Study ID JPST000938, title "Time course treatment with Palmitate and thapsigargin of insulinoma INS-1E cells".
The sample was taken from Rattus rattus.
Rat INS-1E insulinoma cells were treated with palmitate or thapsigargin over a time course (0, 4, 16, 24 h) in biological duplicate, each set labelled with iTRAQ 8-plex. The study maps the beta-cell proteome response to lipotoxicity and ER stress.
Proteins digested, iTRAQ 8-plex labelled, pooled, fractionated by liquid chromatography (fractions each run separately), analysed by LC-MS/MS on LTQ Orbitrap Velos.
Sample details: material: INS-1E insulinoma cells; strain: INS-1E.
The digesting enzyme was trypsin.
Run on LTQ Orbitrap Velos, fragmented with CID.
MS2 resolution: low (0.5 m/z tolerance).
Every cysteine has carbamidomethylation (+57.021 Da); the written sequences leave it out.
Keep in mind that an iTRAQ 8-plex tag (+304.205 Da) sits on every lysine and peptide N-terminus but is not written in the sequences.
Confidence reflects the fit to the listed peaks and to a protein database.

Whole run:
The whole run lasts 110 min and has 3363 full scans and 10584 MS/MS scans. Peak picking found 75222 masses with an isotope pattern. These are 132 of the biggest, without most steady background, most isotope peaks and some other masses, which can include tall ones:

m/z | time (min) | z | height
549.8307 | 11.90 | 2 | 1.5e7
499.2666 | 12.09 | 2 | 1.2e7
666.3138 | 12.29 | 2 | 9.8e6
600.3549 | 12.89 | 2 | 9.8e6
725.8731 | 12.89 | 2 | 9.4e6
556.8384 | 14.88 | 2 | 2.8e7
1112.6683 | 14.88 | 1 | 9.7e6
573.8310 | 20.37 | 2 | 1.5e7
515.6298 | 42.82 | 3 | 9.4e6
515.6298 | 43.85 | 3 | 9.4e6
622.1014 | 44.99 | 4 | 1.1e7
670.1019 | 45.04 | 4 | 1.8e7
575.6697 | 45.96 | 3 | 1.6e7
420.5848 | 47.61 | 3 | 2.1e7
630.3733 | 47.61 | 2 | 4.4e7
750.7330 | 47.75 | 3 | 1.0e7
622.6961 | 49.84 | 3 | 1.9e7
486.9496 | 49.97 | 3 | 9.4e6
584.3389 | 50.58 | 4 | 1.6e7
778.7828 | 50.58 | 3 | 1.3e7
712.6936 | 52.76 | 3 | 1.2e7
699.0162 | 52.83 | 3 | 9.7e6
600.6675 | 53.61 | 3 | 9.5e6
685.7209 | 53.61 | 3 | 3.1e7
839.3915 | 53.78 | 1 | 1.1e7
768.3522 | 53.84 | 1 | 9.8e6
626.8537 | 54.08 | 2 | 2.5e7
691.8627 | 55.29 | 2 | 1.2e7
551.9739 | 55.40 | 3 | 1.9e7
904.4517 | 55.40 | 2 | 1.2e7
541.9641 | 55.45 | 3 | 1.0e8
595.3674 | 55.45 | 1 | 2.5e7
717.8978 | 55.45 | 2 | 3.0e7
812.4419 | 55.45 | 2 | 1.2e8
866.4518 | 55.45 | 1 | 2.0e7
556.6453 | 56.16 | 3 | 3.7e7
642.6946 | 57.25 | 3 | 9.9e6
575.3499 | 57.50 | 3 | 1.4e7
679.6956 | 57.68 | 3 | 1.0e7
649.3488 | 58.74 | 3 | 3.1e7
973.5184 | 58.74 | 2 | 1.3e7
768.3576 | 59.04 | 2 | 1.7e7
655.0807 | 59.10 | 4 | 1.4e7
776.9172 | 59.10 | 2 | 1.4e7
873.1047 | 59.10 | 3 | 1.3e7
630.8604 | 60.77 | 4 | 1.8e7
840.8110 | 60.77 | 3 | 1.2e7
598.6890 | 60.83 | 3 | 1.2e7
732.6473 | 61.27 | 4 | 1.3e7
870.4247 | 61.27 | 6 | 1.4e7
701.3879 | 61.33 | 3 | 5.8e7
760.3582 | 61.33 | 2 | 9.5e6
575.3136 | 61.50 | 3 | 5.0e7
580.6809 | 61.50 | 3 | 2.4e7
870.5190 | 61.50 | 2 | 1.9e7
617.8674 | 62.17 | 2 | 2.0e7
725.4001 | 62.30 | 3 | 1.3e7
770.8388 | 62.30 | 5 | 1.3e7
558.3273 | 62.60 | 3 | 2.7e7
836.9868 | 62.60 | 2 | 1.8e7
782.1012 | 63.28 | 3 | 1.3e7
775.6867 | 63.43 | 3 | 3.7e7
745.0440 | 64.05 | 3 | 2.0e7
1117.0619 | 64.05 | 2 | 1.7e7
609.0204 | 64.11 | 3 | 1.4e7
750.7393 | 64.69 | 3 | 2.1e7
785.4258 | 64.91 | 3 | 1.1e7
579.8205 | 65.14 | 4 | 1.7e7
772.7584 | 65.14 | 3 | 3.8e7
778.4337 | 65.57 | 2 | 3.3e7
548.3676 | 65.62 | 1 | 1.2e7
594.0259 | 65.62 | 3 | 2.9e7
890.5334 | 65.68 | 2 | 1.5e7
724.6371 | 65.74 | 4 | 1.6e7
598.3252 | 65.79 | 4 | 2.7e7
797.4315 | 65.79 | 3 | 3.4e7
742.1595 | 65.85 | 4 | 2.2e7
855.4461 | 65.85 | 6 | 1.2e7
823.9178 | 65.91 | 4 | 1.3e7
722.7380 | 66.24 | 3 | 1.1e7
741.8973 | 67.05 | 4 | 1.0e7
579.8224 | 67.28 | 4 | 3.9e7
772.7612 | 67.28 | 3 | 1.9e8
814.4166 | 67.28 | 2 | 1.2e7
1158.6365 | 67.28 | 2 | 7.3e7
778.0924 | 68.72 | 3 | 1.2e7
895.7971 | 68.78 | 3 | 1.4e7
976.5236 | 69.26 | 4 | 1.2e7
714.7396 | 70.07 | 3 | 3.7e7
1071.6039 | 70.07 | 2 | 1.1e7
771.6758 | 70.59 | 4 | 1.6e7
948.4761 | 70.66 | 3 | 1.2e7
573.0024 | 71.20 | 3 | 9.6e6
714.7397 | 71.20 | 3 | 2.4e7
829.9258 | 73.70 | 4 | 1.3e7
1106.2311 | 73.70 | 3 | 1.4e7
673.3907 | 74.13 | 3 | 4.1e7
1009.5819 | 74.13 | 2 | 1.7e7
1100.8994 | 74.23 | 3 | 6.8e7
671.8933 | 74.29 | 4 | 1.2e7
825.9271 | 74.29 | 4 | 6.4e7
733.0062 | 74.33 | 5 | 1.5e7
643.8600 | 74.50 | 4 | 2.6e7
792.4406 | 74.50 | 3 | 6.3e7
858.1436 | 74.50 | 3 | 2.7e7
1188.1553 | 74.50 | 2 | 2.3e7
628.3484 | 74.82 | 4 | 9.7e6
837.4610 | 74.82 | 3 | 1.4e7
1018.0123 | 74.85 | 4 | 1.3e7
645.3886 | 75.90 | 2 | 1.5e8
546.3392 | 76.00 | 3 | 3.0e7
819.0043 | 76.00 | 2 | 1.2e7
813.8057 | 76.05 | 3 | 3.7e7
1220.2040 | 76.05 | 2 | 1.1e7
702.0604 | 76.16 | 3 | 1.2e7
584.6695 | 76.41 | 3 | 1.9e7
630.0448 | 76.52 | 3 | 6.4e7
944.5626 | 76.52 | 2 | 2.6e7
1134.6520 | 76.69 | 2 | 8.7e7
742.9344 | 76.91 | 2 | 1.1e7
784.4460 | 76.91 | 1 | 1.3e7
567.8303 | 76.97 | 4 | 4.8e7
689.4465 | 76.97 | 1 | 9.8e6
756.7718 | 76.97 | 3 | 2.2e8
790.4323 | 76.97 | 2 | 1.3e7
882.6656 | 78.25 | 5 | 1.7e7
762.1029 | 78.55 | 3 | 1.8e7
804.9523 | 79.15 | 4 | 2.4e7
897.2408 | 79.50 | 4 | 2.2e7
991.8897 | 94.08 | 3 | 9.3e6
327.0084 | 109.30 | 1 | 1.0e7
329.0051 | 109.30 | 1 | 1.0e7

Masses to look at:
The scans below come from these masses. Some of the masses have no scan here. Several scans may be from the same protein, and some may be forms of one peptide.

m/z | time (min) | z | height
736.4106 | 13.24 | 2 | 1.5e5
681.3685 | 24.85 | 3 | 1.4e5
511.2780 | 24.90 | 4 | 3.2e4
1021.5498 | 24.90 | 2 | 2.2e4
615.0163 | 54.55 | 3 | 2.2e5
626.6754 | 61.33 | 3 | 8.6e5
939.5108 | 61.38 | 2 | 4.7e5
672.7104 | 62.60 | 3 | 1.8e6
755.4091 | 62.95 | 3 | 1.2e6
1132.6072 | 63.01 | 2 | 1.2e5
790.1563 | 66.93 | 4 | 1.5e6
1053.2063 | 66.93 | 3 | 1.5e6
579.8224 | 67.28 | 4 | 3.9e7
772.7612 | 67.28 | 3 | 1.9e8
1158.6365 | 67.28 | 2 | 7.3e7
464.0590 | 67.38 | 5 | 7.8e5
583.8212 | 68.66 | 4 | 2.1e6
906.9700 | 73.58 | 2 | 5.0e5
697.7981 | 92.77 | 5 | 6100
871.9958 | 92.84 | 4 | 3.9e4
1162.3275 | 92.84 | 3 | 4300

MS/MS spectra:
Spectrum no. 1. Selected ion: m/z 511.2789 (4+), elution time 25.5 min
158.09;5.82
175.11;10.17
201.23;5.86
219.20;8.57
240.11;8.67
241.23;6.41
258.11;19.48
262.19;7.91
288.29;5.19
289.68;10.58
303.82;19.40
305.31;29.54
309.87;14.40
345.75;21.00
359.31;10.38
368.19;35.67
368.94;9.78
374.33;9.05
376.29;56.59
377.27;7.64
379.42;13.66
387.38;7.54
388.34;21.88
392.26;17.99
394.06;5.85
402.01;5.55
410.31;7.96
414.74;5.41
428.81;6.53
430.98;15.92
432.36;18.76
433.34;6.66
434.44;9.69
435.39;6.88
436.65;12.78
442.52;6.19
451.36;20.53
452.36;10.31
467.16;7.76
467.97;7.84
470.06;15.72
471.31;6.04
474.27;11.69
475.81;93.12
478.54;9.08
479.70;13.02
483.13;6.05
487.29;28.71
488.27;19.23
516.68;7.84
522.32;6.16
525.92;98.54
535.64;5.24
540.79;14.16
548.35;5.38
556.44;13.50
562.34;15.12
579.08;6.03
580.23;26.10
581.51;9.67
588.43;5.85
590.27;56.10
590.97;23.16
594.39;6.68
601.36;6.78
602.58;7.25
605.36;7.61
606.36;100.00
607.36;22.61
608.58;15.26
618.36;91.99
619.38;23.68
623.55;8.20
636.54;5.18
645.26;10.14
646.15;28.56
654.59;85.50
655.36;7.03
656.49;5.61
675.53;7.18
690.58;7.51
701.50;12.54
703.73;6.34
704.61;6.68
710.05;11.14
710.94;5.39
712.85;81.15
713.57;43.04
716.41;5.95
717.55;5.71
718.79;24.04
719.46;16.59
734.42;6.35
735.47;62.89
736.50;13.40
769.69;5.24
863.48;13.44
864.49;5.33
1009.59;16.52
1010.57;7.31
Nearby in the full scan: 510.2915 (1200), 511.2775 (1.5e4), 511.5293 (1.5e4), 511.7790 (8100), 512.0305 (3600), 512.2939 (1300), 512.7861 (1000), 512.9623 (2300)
Candidate: SDVEQEKIENSR - confident
Protein: EH domain binding protein 1 (Ehbp1, F1LVX2, Rattus norvegicus)
Peak labels: 175.11: y1, 262.19: y2, 309.87: y5(2+), 376.29: y3, 377.27: y3+i, 392.26: b1, 487.29: y4-18, 525.92: y6(2+), 588.43: b3-18, 590.27: y7(2+), 601.36: y5-17, 606.36: b3, 607.36: b3+i, 618.36: y5, 619.38: y5+i, 654.59: y8(2+), 712.85: b7(2+), 718.79: y9(2+), 735.47: b4, 736.50: b4+i, 769.69: b8(2+), 863.48: b5, 864.49: b5+i

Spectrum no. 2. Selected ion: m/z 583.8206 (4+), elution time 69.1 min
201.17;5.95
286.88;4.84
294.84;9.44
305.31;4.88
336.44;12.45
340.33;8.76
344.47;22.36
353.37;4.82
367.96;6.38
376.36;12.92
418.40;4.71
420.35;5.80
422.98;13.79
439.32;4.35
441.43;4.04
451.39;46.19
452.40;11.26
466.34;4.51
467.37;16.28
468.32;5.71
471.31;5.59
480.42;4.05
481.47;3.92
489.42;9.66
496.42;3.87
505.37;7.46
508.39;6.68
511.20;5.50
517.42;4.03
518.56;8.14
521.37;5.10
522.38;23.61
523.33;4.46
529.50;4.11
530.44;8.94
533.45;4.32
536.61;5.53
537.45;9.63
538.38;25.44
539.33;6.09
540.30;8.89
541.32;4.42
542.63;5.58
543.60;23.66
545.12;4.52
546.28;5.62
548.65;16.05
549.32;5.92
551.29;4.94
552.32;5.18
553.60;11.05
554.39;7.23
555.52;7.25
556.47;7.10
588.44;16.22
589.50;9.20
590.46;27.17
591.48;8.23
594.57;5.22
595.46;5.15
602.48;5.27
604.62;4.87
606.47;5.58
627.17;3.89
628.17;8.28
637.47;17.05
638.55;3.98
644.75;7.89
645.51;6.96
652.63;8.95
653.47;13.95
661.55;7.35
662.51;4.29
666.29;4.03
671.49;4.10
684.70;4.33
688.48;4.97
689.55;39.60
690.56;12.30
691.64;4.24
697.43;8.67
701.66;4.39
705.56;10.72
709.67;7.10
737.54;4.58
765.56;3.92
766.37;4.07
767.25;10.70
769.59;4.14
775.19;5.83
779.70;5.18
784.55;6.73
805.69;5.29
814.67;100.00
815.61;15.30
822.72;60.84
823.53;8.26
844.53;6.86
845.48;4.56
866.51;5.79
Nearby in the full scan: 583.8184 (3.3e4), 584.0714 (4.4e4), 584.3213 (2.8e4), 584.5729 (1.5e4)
Candidate: ALTVPELTQQM(+31.99)FDAK - leaning; or ALTVPELTQQM(+15.99)FDSK - doubtful
Protein: Tubulin beta-4B chain (Tubb4b, Q6P9T8, Rattus norvegicus) (or a close relative), if the peptide is right
Peak labels (first sequence): 376.36: b1, 451.39: y1, 452.40: y1+i, 489.42: b2, 522.38: y2, 523.33: y2+i, 538.38: y6(2+), 590.46: b3, 591.48: b3+i, 637.47: y3, 638.55: y3+i, 671.49: b4-18, 689.55: b4, 690.56: b4+i, 784.55: y4, 822.72: y11(2+)

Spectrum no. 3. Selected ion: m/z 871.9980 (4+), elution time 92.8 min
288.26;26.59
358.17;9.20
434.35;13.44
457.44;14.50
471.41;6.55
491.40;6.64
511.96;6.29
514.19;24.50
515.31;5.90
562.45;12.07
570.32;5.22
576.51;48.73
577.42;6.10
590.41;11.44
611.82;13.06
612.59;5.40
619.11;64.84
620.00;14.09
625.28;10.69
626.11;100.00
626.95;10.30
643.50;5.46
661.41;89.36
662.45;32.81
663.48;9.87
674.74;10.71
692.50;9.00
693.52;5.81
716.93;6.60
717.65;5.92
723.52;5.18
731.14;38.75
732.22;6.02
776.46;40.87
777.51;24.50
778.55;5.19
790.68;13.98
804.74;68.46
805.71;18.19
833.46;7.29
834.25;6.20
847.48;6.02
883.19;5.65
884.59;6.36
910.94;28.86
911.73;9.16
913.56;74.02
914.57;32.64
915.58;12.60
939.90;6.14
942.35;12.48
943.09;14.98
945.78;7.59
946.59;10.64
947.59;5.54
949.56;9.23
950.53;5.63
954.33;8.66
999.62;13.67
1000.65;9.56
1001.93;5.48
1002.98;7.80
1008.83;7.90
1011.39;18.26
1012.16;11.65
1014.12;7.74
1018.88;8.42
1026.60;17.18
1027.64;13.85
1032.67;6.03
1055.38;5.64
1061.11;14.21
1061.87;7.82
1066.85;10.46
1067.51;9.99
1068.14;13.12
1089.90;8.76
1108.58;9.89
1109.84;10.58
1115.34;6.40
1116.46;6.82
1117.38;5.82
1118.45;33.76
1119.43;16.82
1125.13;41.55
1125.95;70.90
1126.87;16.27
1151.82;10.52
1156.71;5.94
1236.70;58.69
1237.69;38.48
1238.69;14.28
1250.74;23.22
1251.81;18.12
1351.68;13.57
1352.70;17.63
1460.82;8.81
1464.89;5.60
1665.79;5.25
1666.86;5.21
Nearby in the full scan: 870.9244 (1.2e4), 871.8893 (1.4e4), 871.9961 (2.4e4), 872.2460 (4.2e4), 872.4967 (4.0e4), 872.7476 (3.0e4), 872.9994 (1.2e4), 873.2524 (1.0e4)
Candidate: EGVKEVPIFLVSNLDPLLHDFPELR - confident
Protein: Immunity-related GTPase family M protein (Irgm, Q6AYC2, Rattus norvegicus)
Peak labels: 288.26: y2, 434.35: b1, 457.44: y7(2+), 491.40: b2, 511.96: b4(2+), 562.45: a3, 570.32: y9(2+), 576.51: b5(2+), 590.41: b3, 619.11: y10(2+), 626.11: b6(2+), 661.41: y5, 662.45: y5+i, 674.74: b7(2+), 731.14: b8(2+), 776.46: y6, 777.51: y6+i, 804.74: b9(2+), 833.46: y14(2+), 883.19: y15(2+), 910.94: b11(2+), 913.56: y7, 914.57: y7+i, 942.35: b20(3+), 954.33: b12(2+), 1011.39: b13(2+), 1026.60: y8, 1027.64: y8+i, 1066.85: b23(3+), 1118.45: y19(2+), 1125.13: b15(2+), 1151.82: b5, 1236.70: y10, 1237.69: y10+i, 1250.74: b6, 1251.81: b6+i, 1351.68: y11, 1460.82: b8, 1464.89: y12, 1665.79: y14, 1666.86: y14+i

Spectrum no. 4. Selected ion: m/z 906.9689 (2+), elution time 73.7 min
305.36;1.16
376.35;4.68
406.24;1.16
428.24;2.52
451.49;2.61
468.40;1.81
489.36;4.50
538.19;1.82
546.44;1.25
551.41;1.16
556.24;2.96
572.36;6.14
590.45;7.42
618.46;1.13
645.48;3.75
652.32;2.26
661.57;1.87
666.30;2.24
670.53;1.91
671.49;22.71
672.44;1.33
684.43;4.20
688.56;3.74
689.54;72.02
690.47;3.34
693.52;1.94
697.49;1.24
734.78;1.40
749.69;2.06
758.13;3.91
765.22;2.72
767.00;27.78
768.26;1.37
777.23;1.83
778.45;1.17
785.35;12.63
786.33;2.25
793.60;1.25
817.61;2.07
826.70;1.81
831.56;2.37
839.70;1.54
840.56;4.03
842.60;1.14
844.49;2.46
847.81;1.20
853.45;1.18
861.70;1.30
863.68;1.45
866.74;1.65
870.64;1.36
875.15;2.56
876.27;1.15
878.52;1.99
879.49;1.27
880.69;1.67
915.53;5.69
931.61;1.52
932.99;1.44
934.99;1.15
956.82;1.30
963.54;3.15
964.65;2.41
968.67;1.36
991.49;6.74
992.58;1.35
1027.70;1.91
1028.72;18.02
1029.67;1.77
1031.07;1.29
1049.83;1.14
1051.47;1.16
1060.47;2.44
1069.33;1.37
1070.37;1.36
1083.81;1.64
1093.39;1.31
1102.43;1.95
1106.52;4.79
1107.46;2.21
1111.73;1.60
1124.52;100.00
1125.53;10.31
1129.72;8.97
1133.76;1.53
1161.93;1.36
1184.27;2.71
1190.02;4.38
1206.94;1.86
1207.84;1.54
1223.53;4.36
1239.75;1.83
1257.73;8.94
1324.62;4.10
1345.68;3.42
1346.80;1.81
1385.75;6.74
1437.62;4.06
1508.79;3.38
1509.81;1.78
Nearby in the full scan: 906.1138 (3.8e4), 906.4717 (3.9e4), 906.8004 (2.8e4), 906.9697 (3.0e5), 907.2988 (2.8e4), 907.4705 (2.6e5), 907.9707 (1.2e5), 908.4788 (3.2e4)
Candidate: ALTVPELTQQM(+15.99)FD - confident
Protein: Tubulin beta-4B chain (Tubb4b, Q6P9T8, Rattus norvegicus) (or a close relative)
Peak labels: 376.35: b1, 428.24: y3, 489.36: b2, 556.24: y4, 572.36: b3-18, 590.45: b3, 666.30: y5-18, 671.49: b4-18, 672.44: b4-18+i, 684.43: y5, 689.54: b4, 690.47: b4+i, 785.35: y6, 786.33: y6+i, 915.53: b6, 1028.72: b7, 1029.67: b7+i, 1106.52: y9-18, 1124.52: y9, 1125.53: y9+i, 1129.72: b8, 1223.53: y10, 1257.73: b9, 1324.62: y11, 1385.75: b10, 1437.62: y12

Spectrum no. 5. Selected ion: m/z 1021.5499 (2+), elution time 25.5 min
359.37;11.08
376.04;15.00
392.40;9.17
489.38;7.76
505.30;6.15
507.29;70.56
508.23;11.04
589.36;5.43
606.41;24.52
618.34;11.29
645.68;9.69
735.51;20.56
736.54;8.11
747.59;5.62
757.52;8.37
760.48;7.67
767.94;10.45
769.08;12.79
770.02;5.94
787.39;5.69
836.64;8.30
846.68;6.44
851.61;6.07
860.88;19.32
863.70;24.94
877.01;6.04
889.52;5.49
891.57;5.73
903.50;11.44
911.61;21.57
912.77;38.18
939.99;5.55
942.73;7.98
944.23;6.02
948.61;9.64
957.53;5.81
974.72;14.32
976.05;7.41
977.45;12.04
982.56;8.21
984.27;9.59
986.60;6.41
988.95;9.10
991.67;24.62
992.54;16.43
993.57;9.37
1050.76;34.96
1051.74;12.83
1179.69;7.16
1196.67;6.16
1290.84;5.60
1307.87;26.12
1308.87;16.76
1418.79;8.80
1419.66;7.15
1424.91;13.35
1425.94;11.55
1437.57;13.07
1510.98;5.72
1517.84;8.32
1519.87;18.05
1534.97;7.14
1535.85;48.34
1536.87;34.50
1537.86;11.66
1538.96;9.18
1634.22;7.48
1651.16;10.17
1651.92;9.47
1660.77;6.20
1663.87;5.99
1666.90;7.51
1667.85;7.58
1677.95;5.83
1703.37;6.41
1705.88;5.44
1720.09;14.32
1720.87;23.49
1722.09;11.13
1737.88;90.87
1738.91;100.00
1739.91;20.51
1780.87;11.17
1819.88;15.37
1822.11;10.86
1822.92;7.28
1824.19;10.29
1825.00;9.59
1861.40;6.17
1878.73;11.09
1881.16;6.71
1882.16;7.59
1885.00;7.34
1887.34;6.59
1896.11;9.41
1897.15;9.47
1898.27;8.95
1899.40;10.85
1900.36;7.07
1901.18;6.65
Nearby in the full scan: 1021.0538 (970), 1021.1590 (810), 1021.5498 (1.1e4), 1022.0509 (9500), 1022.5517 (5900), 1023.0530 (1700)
Same neutral mass as scan 1, at another charge and at about the same time. Shared peaks include that scan's b1, b3, b4, b5, y3 and y5.
Candidate: SDVEQEKIENSR - confident
Protein: EH domain binding protein 1 (Ehbp1, F1LVX2, Rattus norvegicus)
Peak labels: 376.04: y3, 392.40: b1, 489.38: b2-18, 505.30: y4, 507.29: b2, 508.23: b2+i, 606.41: b3, 618.34: y5, 735.51: b4, 736.54: b4+i, 846.68: b5-17, 863.70: b5, 1050.76: y6, 1051.74: y6+i, 1179.69: y7, 1290.84: y8-17, 1307.87: y8, 1308.87: y8+i, 1418.79: y9-18, 1419.66: y9-18+i, 1424.91: b7, 1425.94: b7+i, 1517.84: y10-18, 1519.87: b8-18, 1535.85: y10, 1536.87: y10+i, 1651.16: y11, 1666.90: b9, 1667.85: b9+i, 1780.87: b10

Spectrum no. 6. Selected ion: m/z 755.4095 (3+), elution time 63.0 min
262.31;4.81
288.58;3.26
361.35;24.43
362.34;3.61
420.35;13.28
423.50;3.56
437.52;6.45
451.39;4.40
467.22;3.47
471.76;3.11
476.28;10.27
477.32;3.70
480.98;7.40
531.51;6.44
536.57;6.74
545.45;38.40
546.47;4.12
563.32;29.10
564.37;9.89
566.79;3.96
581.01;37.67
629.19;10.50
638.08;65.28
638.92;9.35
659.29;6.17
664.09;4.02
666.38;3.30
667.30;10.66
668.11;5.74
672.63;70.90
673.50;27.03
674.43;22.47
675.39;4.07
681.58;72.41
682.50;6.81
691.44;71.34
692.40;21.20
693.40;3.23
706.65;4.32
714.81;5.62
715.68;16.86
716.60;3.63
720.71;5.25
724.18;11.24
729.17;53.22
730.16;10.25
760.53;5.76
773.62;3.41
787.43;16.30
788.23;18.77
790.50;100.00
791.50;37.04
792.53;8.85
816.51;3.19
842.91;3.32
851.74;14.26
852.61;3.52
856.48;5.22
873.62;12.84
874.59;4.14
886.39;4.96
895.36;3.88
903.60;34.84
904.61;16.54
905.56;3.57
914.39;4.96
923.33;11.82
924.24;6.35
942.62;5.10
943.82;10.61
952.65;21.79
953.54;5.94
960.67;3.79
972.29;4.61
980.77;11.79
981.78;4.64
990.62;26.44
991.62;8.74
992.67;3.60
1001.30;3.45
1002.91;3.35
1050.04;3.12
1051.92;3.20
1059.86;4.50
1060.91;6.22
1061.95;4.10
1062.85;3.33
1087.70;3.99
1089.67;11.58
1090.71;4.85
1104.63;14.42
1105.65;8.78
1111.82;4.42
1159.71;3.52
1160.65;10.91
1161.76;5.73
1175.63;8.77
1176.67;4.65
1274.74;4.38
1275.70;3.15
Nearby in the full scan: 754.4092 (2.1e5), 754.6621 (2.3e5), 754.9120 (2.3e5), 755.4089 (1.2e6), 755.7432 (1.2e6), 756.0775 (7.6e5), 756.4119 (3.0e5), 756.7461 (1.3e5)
Candidate: DRLALSEANSLVQSDVSR - confident
Protein: Uncharacterized protein RGD1309188_predicted (Timm29, A6JNT6, Rattus norvegicus)
Peak labels: 262.31: y2, 361.35: y3, 362.34: y3+i, 420.35: b1, 476.28: y4, 477.32: y4+i, 545.45: b7(2+), 563.32: y5, 564.37: y5+i, 581.01: b8(2+), 638.08: b9(2+), 672.63: b10-18(2+), 681.58: b10(2+), 691.44: y6, 692.40: y6+i, 729.17: b11-18(2+), 760.53: b4, 787.43: b12(2+), 790.50: y7, 791.50: y7+i, 851.74: b13(2+), 873.62: b5, 874.59: b5+i, 903.60: y8, 904.61: y8+i, 923.33: y17(2+), 942.62: b6-18, 943.82: b15-18(2+), 952.65: b15(2+), 960.67: b6, 990.62: y9, 991.62: y9+i, 1089.67: b7, 1090.71: b7+i, 1104.63: y10, 1105.65: y10+i, 1160.65: b8, 1161.76: b8+i, 1175.63: y11, 1176.67: y11+i, 1274.74: b9, 1275.70: b9+i

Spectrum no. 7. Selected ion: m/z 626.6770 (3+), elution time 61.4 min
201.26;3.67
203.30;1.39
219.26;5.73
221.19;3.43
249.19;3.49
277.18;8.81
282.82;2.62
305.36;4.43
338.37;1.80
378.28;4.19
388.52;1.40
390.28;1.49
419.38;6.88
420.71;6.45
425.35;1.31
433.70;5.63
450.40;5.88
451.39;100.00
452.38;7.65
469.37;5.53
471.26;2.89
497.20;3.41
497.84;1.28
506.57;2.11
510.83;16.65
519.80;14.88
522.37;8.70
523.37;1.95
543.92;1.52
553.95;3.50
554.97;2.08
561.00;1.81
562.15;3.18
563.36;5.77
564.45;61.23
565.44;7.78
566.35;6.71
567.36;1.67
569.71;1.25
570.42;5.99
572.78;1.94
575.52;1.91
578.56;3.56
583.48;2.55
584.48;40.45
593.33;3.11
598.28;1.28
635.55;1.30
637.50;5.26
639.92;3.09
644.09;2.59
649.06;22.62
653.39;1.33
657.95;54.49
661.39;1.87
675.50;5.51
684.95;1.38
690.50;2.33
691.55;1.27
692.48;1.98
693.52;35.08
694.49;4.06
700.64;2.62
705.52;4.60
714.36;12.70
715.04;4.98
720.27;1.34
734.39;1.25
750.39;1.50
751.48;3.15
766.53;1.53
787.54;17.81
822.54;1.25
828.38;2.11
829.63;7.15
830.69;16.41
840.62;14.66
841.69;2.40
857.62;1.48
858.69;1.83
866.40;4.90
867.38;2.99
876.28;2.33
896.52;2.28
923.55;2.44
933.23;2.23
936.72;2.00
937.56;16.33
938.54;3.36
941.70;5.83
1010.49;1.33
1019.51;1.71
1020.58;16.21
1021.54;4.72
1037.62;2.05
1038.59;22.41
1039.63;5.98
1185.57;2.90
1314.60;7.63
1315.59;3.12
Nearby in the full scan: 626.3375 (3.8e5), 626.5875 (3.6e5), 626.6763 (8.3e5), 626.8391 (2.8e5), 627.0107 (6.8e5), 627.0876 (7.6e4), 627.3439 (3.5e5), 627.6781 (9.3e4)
Candidate: NFANDATFEIK - confident
Protein: Pyruvate dehydrogenase E1 component subunit alpha, somatic form, mitochondrial (Pdha1, P26284, Rattus norvegicus)
Peak labels: 419.38: b1, 451.39: y1, 452.38: y1+i, 469.37: b6(2+), 471.26: y5(2+), 510.83: b7-18(2+), 519.80: b7(2+), 564.45: y2, 565.44: y2+i, 584.48: b8-18(2+), 593.33: b8(2+), 637.50: b3, 649.06: b9-18(2+), 657.95: b9(2+), 675.50: y3-18, 693.52: y3, 694.49: y3+i, 714.36: b10(2+), 751.48: b4, 840.62: y4, 841.69: y4+i, 866.40: b5, 867.38: b5+i, 937.56: b6, 938.54: b6+i, 941.70: y5, 1020.58: b7-18, 1038.59: b7, 1039.63: b7+i, 1185.57: b8, 1314.60: b9, 1315.59: b9+i

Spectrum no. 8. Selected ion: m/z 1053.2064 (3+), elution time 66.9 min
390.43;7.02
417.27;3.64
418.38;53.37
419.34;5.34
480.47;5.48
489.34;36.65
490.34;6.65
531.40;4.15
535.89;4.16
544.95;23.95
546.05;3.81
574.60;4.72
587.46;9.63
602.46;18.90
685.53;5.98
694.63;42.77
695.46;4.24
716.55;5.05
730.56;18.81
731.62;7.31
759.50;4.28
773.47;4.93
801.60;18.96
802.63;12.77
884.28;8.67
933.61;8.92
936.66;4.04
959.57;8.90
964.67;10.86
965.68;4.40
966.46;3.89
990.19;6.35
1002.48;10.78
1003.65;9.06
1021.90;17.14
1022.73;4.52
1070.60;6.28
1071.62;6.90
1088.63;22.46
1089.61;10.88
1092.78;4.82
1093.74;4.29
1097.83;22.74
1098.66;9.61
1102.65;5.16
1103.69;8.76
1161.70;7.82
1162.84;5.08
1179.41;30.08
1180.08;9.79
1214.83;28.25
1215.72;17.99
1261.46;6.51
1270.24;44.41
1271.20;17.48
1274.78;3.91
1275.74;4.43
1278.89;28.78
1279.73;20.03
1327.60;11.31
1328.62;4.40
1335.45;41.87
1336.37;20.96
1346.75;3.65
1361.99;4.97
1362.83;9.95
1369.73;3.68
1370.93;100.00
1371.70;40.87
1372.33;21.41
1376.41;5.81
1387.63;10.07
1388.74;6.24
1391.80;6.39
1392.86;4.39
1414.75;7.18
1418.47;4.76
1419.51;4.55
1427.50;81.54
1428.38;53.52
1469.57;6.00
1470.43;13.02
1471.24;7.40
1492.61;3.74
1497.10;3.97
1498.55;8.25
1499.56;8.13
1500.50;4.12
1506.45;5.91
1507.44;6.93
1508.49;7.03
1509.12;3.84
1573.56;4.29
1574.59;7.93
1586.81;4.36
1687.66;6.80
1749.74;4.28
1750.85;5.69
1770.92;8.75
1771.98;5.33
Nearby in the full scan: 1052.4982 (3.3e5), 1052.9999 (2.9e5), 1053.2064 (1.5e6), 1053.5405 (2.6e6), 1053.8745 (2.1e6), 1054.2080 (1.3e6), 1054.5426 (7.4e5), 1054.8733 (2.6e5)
Candidate: LAIQAYGASIVYSEPSDESRENVAQR - confident
Protein: Serine racemase (Srr, Q76EQ0, Rattus norvegicus)
Peak labels: 390.43: a1, 418.38: b1, 419.34: b1+i, 480.47: y8(2+), 489.34: b2, 490.34: b2+i, 544.95: y9(2+), 587.46: y5, 602.46: b3, 694.63: y12(2+), 716.55: y6, 730.56: b4, 731.62: b4+i, 801.60: b5, 884.28: y15(2+), 933.61: y16(2+), 936.66: a6, 959.57: y8, 964.67: b6, 965.68: b6+i, 990.19: y17(2+), 1070.60: y9-18, 1071.62: y9-17, 1088.63: y9, 1089.61: y9+i, 1092.78: b8, 1097.83: y20(2+), 1161.70: b9-18, 1162.84: b9-18+i, 1179.41: y21(2+), 1214.83: y22(2+), 1274.78: b10-18, 1278.89: y23(2+), 1335.45: y24(2+), 1369.73: y12-18, 1370.93: y25(2+), 1387.63: y12, 1388.74: y12+i, 1391.80: b11, 1586.81: y14-17, 1770.92: b14, 1771.98: b14+i

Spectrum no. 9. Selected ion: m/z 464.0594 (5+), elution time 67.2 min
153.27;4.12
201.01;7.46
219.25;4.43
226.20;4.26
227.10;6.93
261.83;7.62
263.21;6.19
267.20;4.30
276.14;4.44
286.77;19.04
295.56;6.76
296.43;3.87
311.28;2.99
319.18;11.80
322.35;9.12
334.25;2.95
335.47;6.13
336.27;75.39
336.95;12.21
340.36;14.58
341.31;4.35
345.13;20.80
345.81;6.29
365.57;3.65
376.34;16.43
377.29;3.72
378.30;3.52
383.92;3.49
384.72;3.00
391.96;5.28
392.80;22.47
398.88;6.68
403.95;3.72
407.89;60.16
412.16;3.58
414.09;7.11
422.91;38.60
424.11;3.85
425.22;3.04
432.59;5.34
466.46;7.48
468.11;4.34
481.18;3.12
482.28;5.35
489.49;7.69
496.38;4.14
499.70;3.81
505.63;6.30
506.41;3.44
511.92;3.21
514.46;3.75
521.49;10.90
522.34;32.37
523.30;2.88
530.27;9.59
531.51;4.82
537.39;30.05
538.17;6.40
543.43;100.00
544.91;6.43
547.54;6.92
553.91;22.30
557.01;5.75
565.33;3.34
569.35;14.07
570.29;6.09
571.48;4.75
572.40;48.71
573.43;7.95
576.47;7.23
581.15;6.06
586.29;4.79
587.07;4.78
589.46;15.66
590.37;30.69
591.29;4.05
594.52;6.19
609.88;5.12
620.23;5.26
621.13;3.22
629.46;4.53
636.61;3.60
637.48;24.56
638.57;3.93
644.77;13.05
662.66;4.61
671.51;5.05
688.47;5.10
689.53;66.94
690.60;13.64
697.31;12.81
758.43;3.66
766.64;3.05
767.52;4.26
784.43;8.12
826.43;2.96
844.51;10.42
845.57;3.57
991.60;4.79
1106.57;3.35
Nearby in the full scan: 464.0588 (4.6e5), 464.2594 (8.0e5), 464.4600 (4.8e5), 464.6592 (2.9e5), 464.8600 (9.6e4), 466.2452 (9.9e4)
Compared with scan 4, the neutral mass is about 503.34 Da heavier. The peaks in common include that scan's b1, b2, b3 and b4.
Candidate: ALTVPELTQQM(+15.99)FDAK - confident
Protein: Tubulin beta-4B chain (Tubb4b, Q6P9T8, Rattus norvegicus) (or a close relative)
Peak labels: 319.18: y3(2+), 376.34: b1, 377.29: b1+i, 392.80: y4(2+), 489.49: b2, 522.34: y2, 523.30: y2+i, 530.27: y6(2+), 572.40: b3-18, 573.43: b3-18+i, 590.37: b3, 591.29: b3+i, 594.52: y7(2+), 637.48: y3, 638.57: y3+i, 644.77: y8(2+), 671.51: b4-18, 689.53: b4, 690.60: b4+i, 784.43: y4

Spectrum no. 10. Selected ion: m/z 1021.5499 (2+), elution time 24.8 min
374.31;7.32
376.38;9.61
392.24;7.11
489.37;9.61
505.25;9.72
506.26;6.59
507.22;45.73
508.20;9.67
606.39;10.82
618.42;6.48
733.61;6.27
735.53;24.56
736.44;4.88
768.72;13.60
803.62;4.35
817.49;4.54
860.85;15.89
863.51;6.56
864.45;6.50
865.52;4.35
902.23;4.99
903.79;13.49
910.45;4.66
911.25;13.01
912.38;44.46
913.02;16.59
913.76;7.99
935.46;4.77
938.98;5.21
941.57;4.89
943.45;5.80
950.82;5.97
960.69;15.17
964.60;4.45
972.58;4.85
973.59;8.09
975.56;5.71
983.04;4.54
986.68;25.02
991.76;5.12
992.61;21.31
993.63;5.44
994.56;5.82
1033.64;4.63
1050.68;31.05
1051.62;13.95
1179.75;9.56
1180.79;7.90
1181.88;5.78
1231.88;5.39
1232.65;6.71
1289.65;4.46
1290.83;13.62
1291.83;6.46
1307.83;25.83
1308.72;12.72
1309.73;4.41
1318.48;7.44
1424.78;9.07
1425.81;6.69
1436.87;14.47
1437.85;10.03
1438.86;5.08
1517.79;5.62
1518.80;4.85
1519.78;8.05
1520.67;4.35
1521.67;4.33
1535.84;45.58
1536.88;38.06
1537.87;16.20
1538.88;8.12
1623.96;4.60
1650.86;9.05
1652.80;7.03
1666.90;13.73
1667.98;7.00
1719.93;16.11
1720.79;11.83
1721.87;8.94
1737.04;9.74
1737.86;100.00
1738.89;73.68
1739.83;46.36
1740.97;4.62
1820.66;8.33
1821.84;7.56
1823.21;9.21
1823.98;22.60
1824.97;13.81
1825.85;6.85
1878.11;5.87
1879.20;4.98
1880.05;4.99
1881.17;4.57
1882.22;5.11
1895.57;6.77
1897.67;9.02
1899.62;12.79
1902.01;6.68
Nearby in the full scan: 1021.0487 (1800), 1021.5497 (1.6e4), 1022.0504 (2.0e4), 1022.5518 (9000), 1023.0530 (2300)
Same precursor as scan 5. Recurring here: scan 5's y3, y4, y5, y6, y7, y8, y10 and y11.
Candidate: SDVEQEKIENSR - confident
Protein: EH domain binding protein 1 (Ehbp1, F1LVX2, Rattus norvegicus)
Peak labels: 376.38: y3, 392.24: b1, 489.37: b2-18, 505.25: y4, 507.22: b2, 508.20: b2+i, 606.39: b3, 618.42: y5, 735.53: b4, 736.44: b4+i, 768.72: y10(2+), 863.51: b5, 964.60: a6, 975.56: b6-17, 992.61: b6, 993.63: b6+i, 1033.64: y6-17, 1050.68: y6, 1051.62: y6+i, 1179.75: y7, 1180.79: y7+i, 1289.65: y8-18, 1290.83: y8-17, 1291.83: y8-17+i, 1307.83: y8, 1308.72: y8+i, 1424.78: b7, 1425.81: b7+i, 1436.87: y9, 1437.85: y9+i, 1517.79: y10-18, 1519.78: b8-18, 1520.67: b8-18+i, 1535.84: y10, 1536.88: y10+i, 1650.86: y11, 1666.90: b9, 1667.98: b9+i

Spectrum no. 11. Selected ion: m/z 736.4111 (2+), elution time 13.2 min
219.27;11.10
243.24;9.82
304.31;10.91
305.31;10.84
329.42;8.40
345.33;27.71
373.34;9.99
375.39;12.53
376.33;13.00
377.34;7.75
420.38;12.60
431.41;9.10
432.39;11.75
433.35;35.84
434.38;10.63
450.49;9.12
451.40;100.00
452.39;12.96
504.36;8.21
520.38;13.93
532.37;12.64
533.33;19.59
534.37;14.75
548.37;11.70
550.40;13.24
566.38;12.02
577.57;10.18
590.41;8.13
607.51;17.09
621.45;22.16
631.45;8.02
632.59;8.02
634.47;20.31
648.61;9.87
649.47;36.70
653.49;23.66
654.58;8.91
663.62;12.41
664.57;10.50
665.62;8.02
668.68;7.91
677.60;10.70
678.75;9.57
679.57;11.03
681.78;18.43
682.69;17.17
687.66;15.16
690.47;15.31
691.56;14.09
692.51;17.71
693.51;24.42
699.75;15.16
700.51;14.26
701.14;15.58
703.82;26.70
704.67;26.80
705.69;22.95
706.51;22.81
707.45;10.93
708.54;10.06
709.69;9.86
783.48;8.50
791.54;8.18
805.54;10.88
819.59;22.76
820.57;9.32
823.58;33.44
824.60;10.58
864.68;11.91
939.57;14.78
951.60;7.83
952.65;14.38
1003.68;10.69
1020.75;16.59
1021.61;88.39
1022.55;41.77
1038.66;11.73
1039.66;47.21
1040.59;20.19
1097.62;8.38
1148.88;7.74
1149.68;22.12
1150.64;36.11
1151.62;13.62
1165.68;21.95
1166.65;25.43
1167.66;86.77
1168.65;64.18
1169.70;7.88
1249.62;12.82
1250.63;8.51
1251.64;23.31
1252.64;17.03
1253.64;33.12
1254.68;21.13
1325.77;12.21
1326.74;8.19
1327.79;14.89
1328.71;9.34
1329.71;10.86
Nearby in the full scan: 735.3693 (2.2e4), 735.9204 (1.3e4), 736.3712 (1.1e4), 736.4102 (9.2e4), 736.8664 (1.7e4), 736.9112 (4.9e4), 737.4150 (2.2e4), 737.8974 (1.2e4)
Candidate: QSEGLSDK - confident
Protein: Erlin-2 (Erlin2, B5DEH2, Rattus norvegicus)
Peak labels: 433.35: b1, 451.40: y1, 452.39: y1+i, 520.38: b2, 566.38: y2, 621.45: a3, 631.45: b3-18, 649.47: b3, 653.49: y3, 654.58: y3+i, 805.54: y5-18, 819.59: b5, 820.57: b5+i, 823.58: y5, 824.60: y5+i, 952.65: y6, 1003.68: b7-18, 1021.61: b7, 1022.55: b7+i, 1039.66: y7, 1040.59: y7+i

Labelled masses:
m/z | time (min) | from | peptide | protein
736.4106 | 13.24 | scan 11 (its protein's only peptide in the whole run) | QSEGLSDK | Erlin2 (rests on one peptide)
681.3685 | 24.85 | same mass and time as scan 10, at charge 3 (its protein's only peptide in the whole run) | SDVEQEKIENSR | Ehbp1 (rests on one peptide)
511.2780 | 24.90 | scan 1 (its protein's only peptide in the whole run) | SDVEQEKIENSR | Ehbp1 (rests on one peptide)
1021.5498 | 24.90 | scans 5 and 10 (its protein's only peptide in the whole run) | SDVEQEKIENSR | Ehbp1 (rests on one peptide)
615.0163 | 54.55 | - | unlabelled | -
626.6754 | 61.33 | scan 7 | NFANDATFEIK | Pdha1
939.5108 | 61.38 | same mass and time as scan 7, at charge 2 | NFANDATFEIK | Pdha1
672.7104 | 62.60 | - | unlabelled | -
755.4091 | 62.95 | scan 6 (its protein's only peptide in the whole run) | DRLALSEANSLVQSDVSR | Timm29 (rests on one peptide)
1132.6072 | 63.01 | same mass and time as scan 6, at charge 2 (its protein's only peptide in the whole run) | DRLALSEANSLVQSDVSR | Timm29 (rests on one peptide)
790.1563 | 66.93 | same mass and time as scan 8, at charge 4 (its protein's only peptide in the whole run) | LAIQAYGASIVYSEPSDESRENVAQR | Srr (rests on one peptide)
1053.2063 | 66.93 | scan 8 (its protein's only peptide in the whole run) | LAIQAYGASIVYSEPSDESRENVAQR | Srr (rests on one peptide)
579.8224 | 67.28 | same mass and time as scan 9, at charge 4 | ALTVPELTQQM(+15.99)FDAK | Tubb4b (or a close relative)
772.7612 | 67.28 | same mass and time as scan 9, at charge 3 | ALTVPELTQQM(+15.99)FDAK | Tubb4b (or a close relative)
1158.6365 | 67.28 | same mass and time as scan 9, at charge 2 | ALTVPELTQQM(+15.99)FDAK | Tubb4b (or a close relative)
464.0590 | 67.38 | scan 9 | ALTVPELTQQM(+15.99)FDAK | Tubb4b (or a close relative)
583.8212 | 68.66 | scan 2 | ALTVPELTQQM(+31.99)FDAK (uncertain) | Tubb4b (or a close relative), if the peptide is right
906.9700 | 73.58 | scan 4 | ALTVPELTQQM(+15.99)FD | Tubb4b (or a close relative)
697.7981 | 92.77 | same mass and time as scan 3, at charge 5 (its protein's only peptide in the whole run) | EGVKEVPIFLVSNLDPLLHDFPELR | Irgm (rests on one peptide)
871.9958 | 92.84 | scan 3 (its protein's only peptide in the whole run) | EGVKEVPIFLVSNLDPLLHDFPELR | Irgm (rests on one peptide)
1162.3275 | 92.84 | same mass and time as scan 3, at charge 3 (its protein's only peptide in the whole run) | EGVKEVPIFLVSNLDPLLHDFPELR | Irgm (rests on one peptide)

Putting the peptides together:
- Scans 4 and 9: 2 peptides of Tubulin beta-4B chain (Tubb4b, Q6P9T8, Rattus norvegicus). These scans cover residues 283-297 of its 445 residues. Each could also come from a close relative. Scan 2 may belong here too.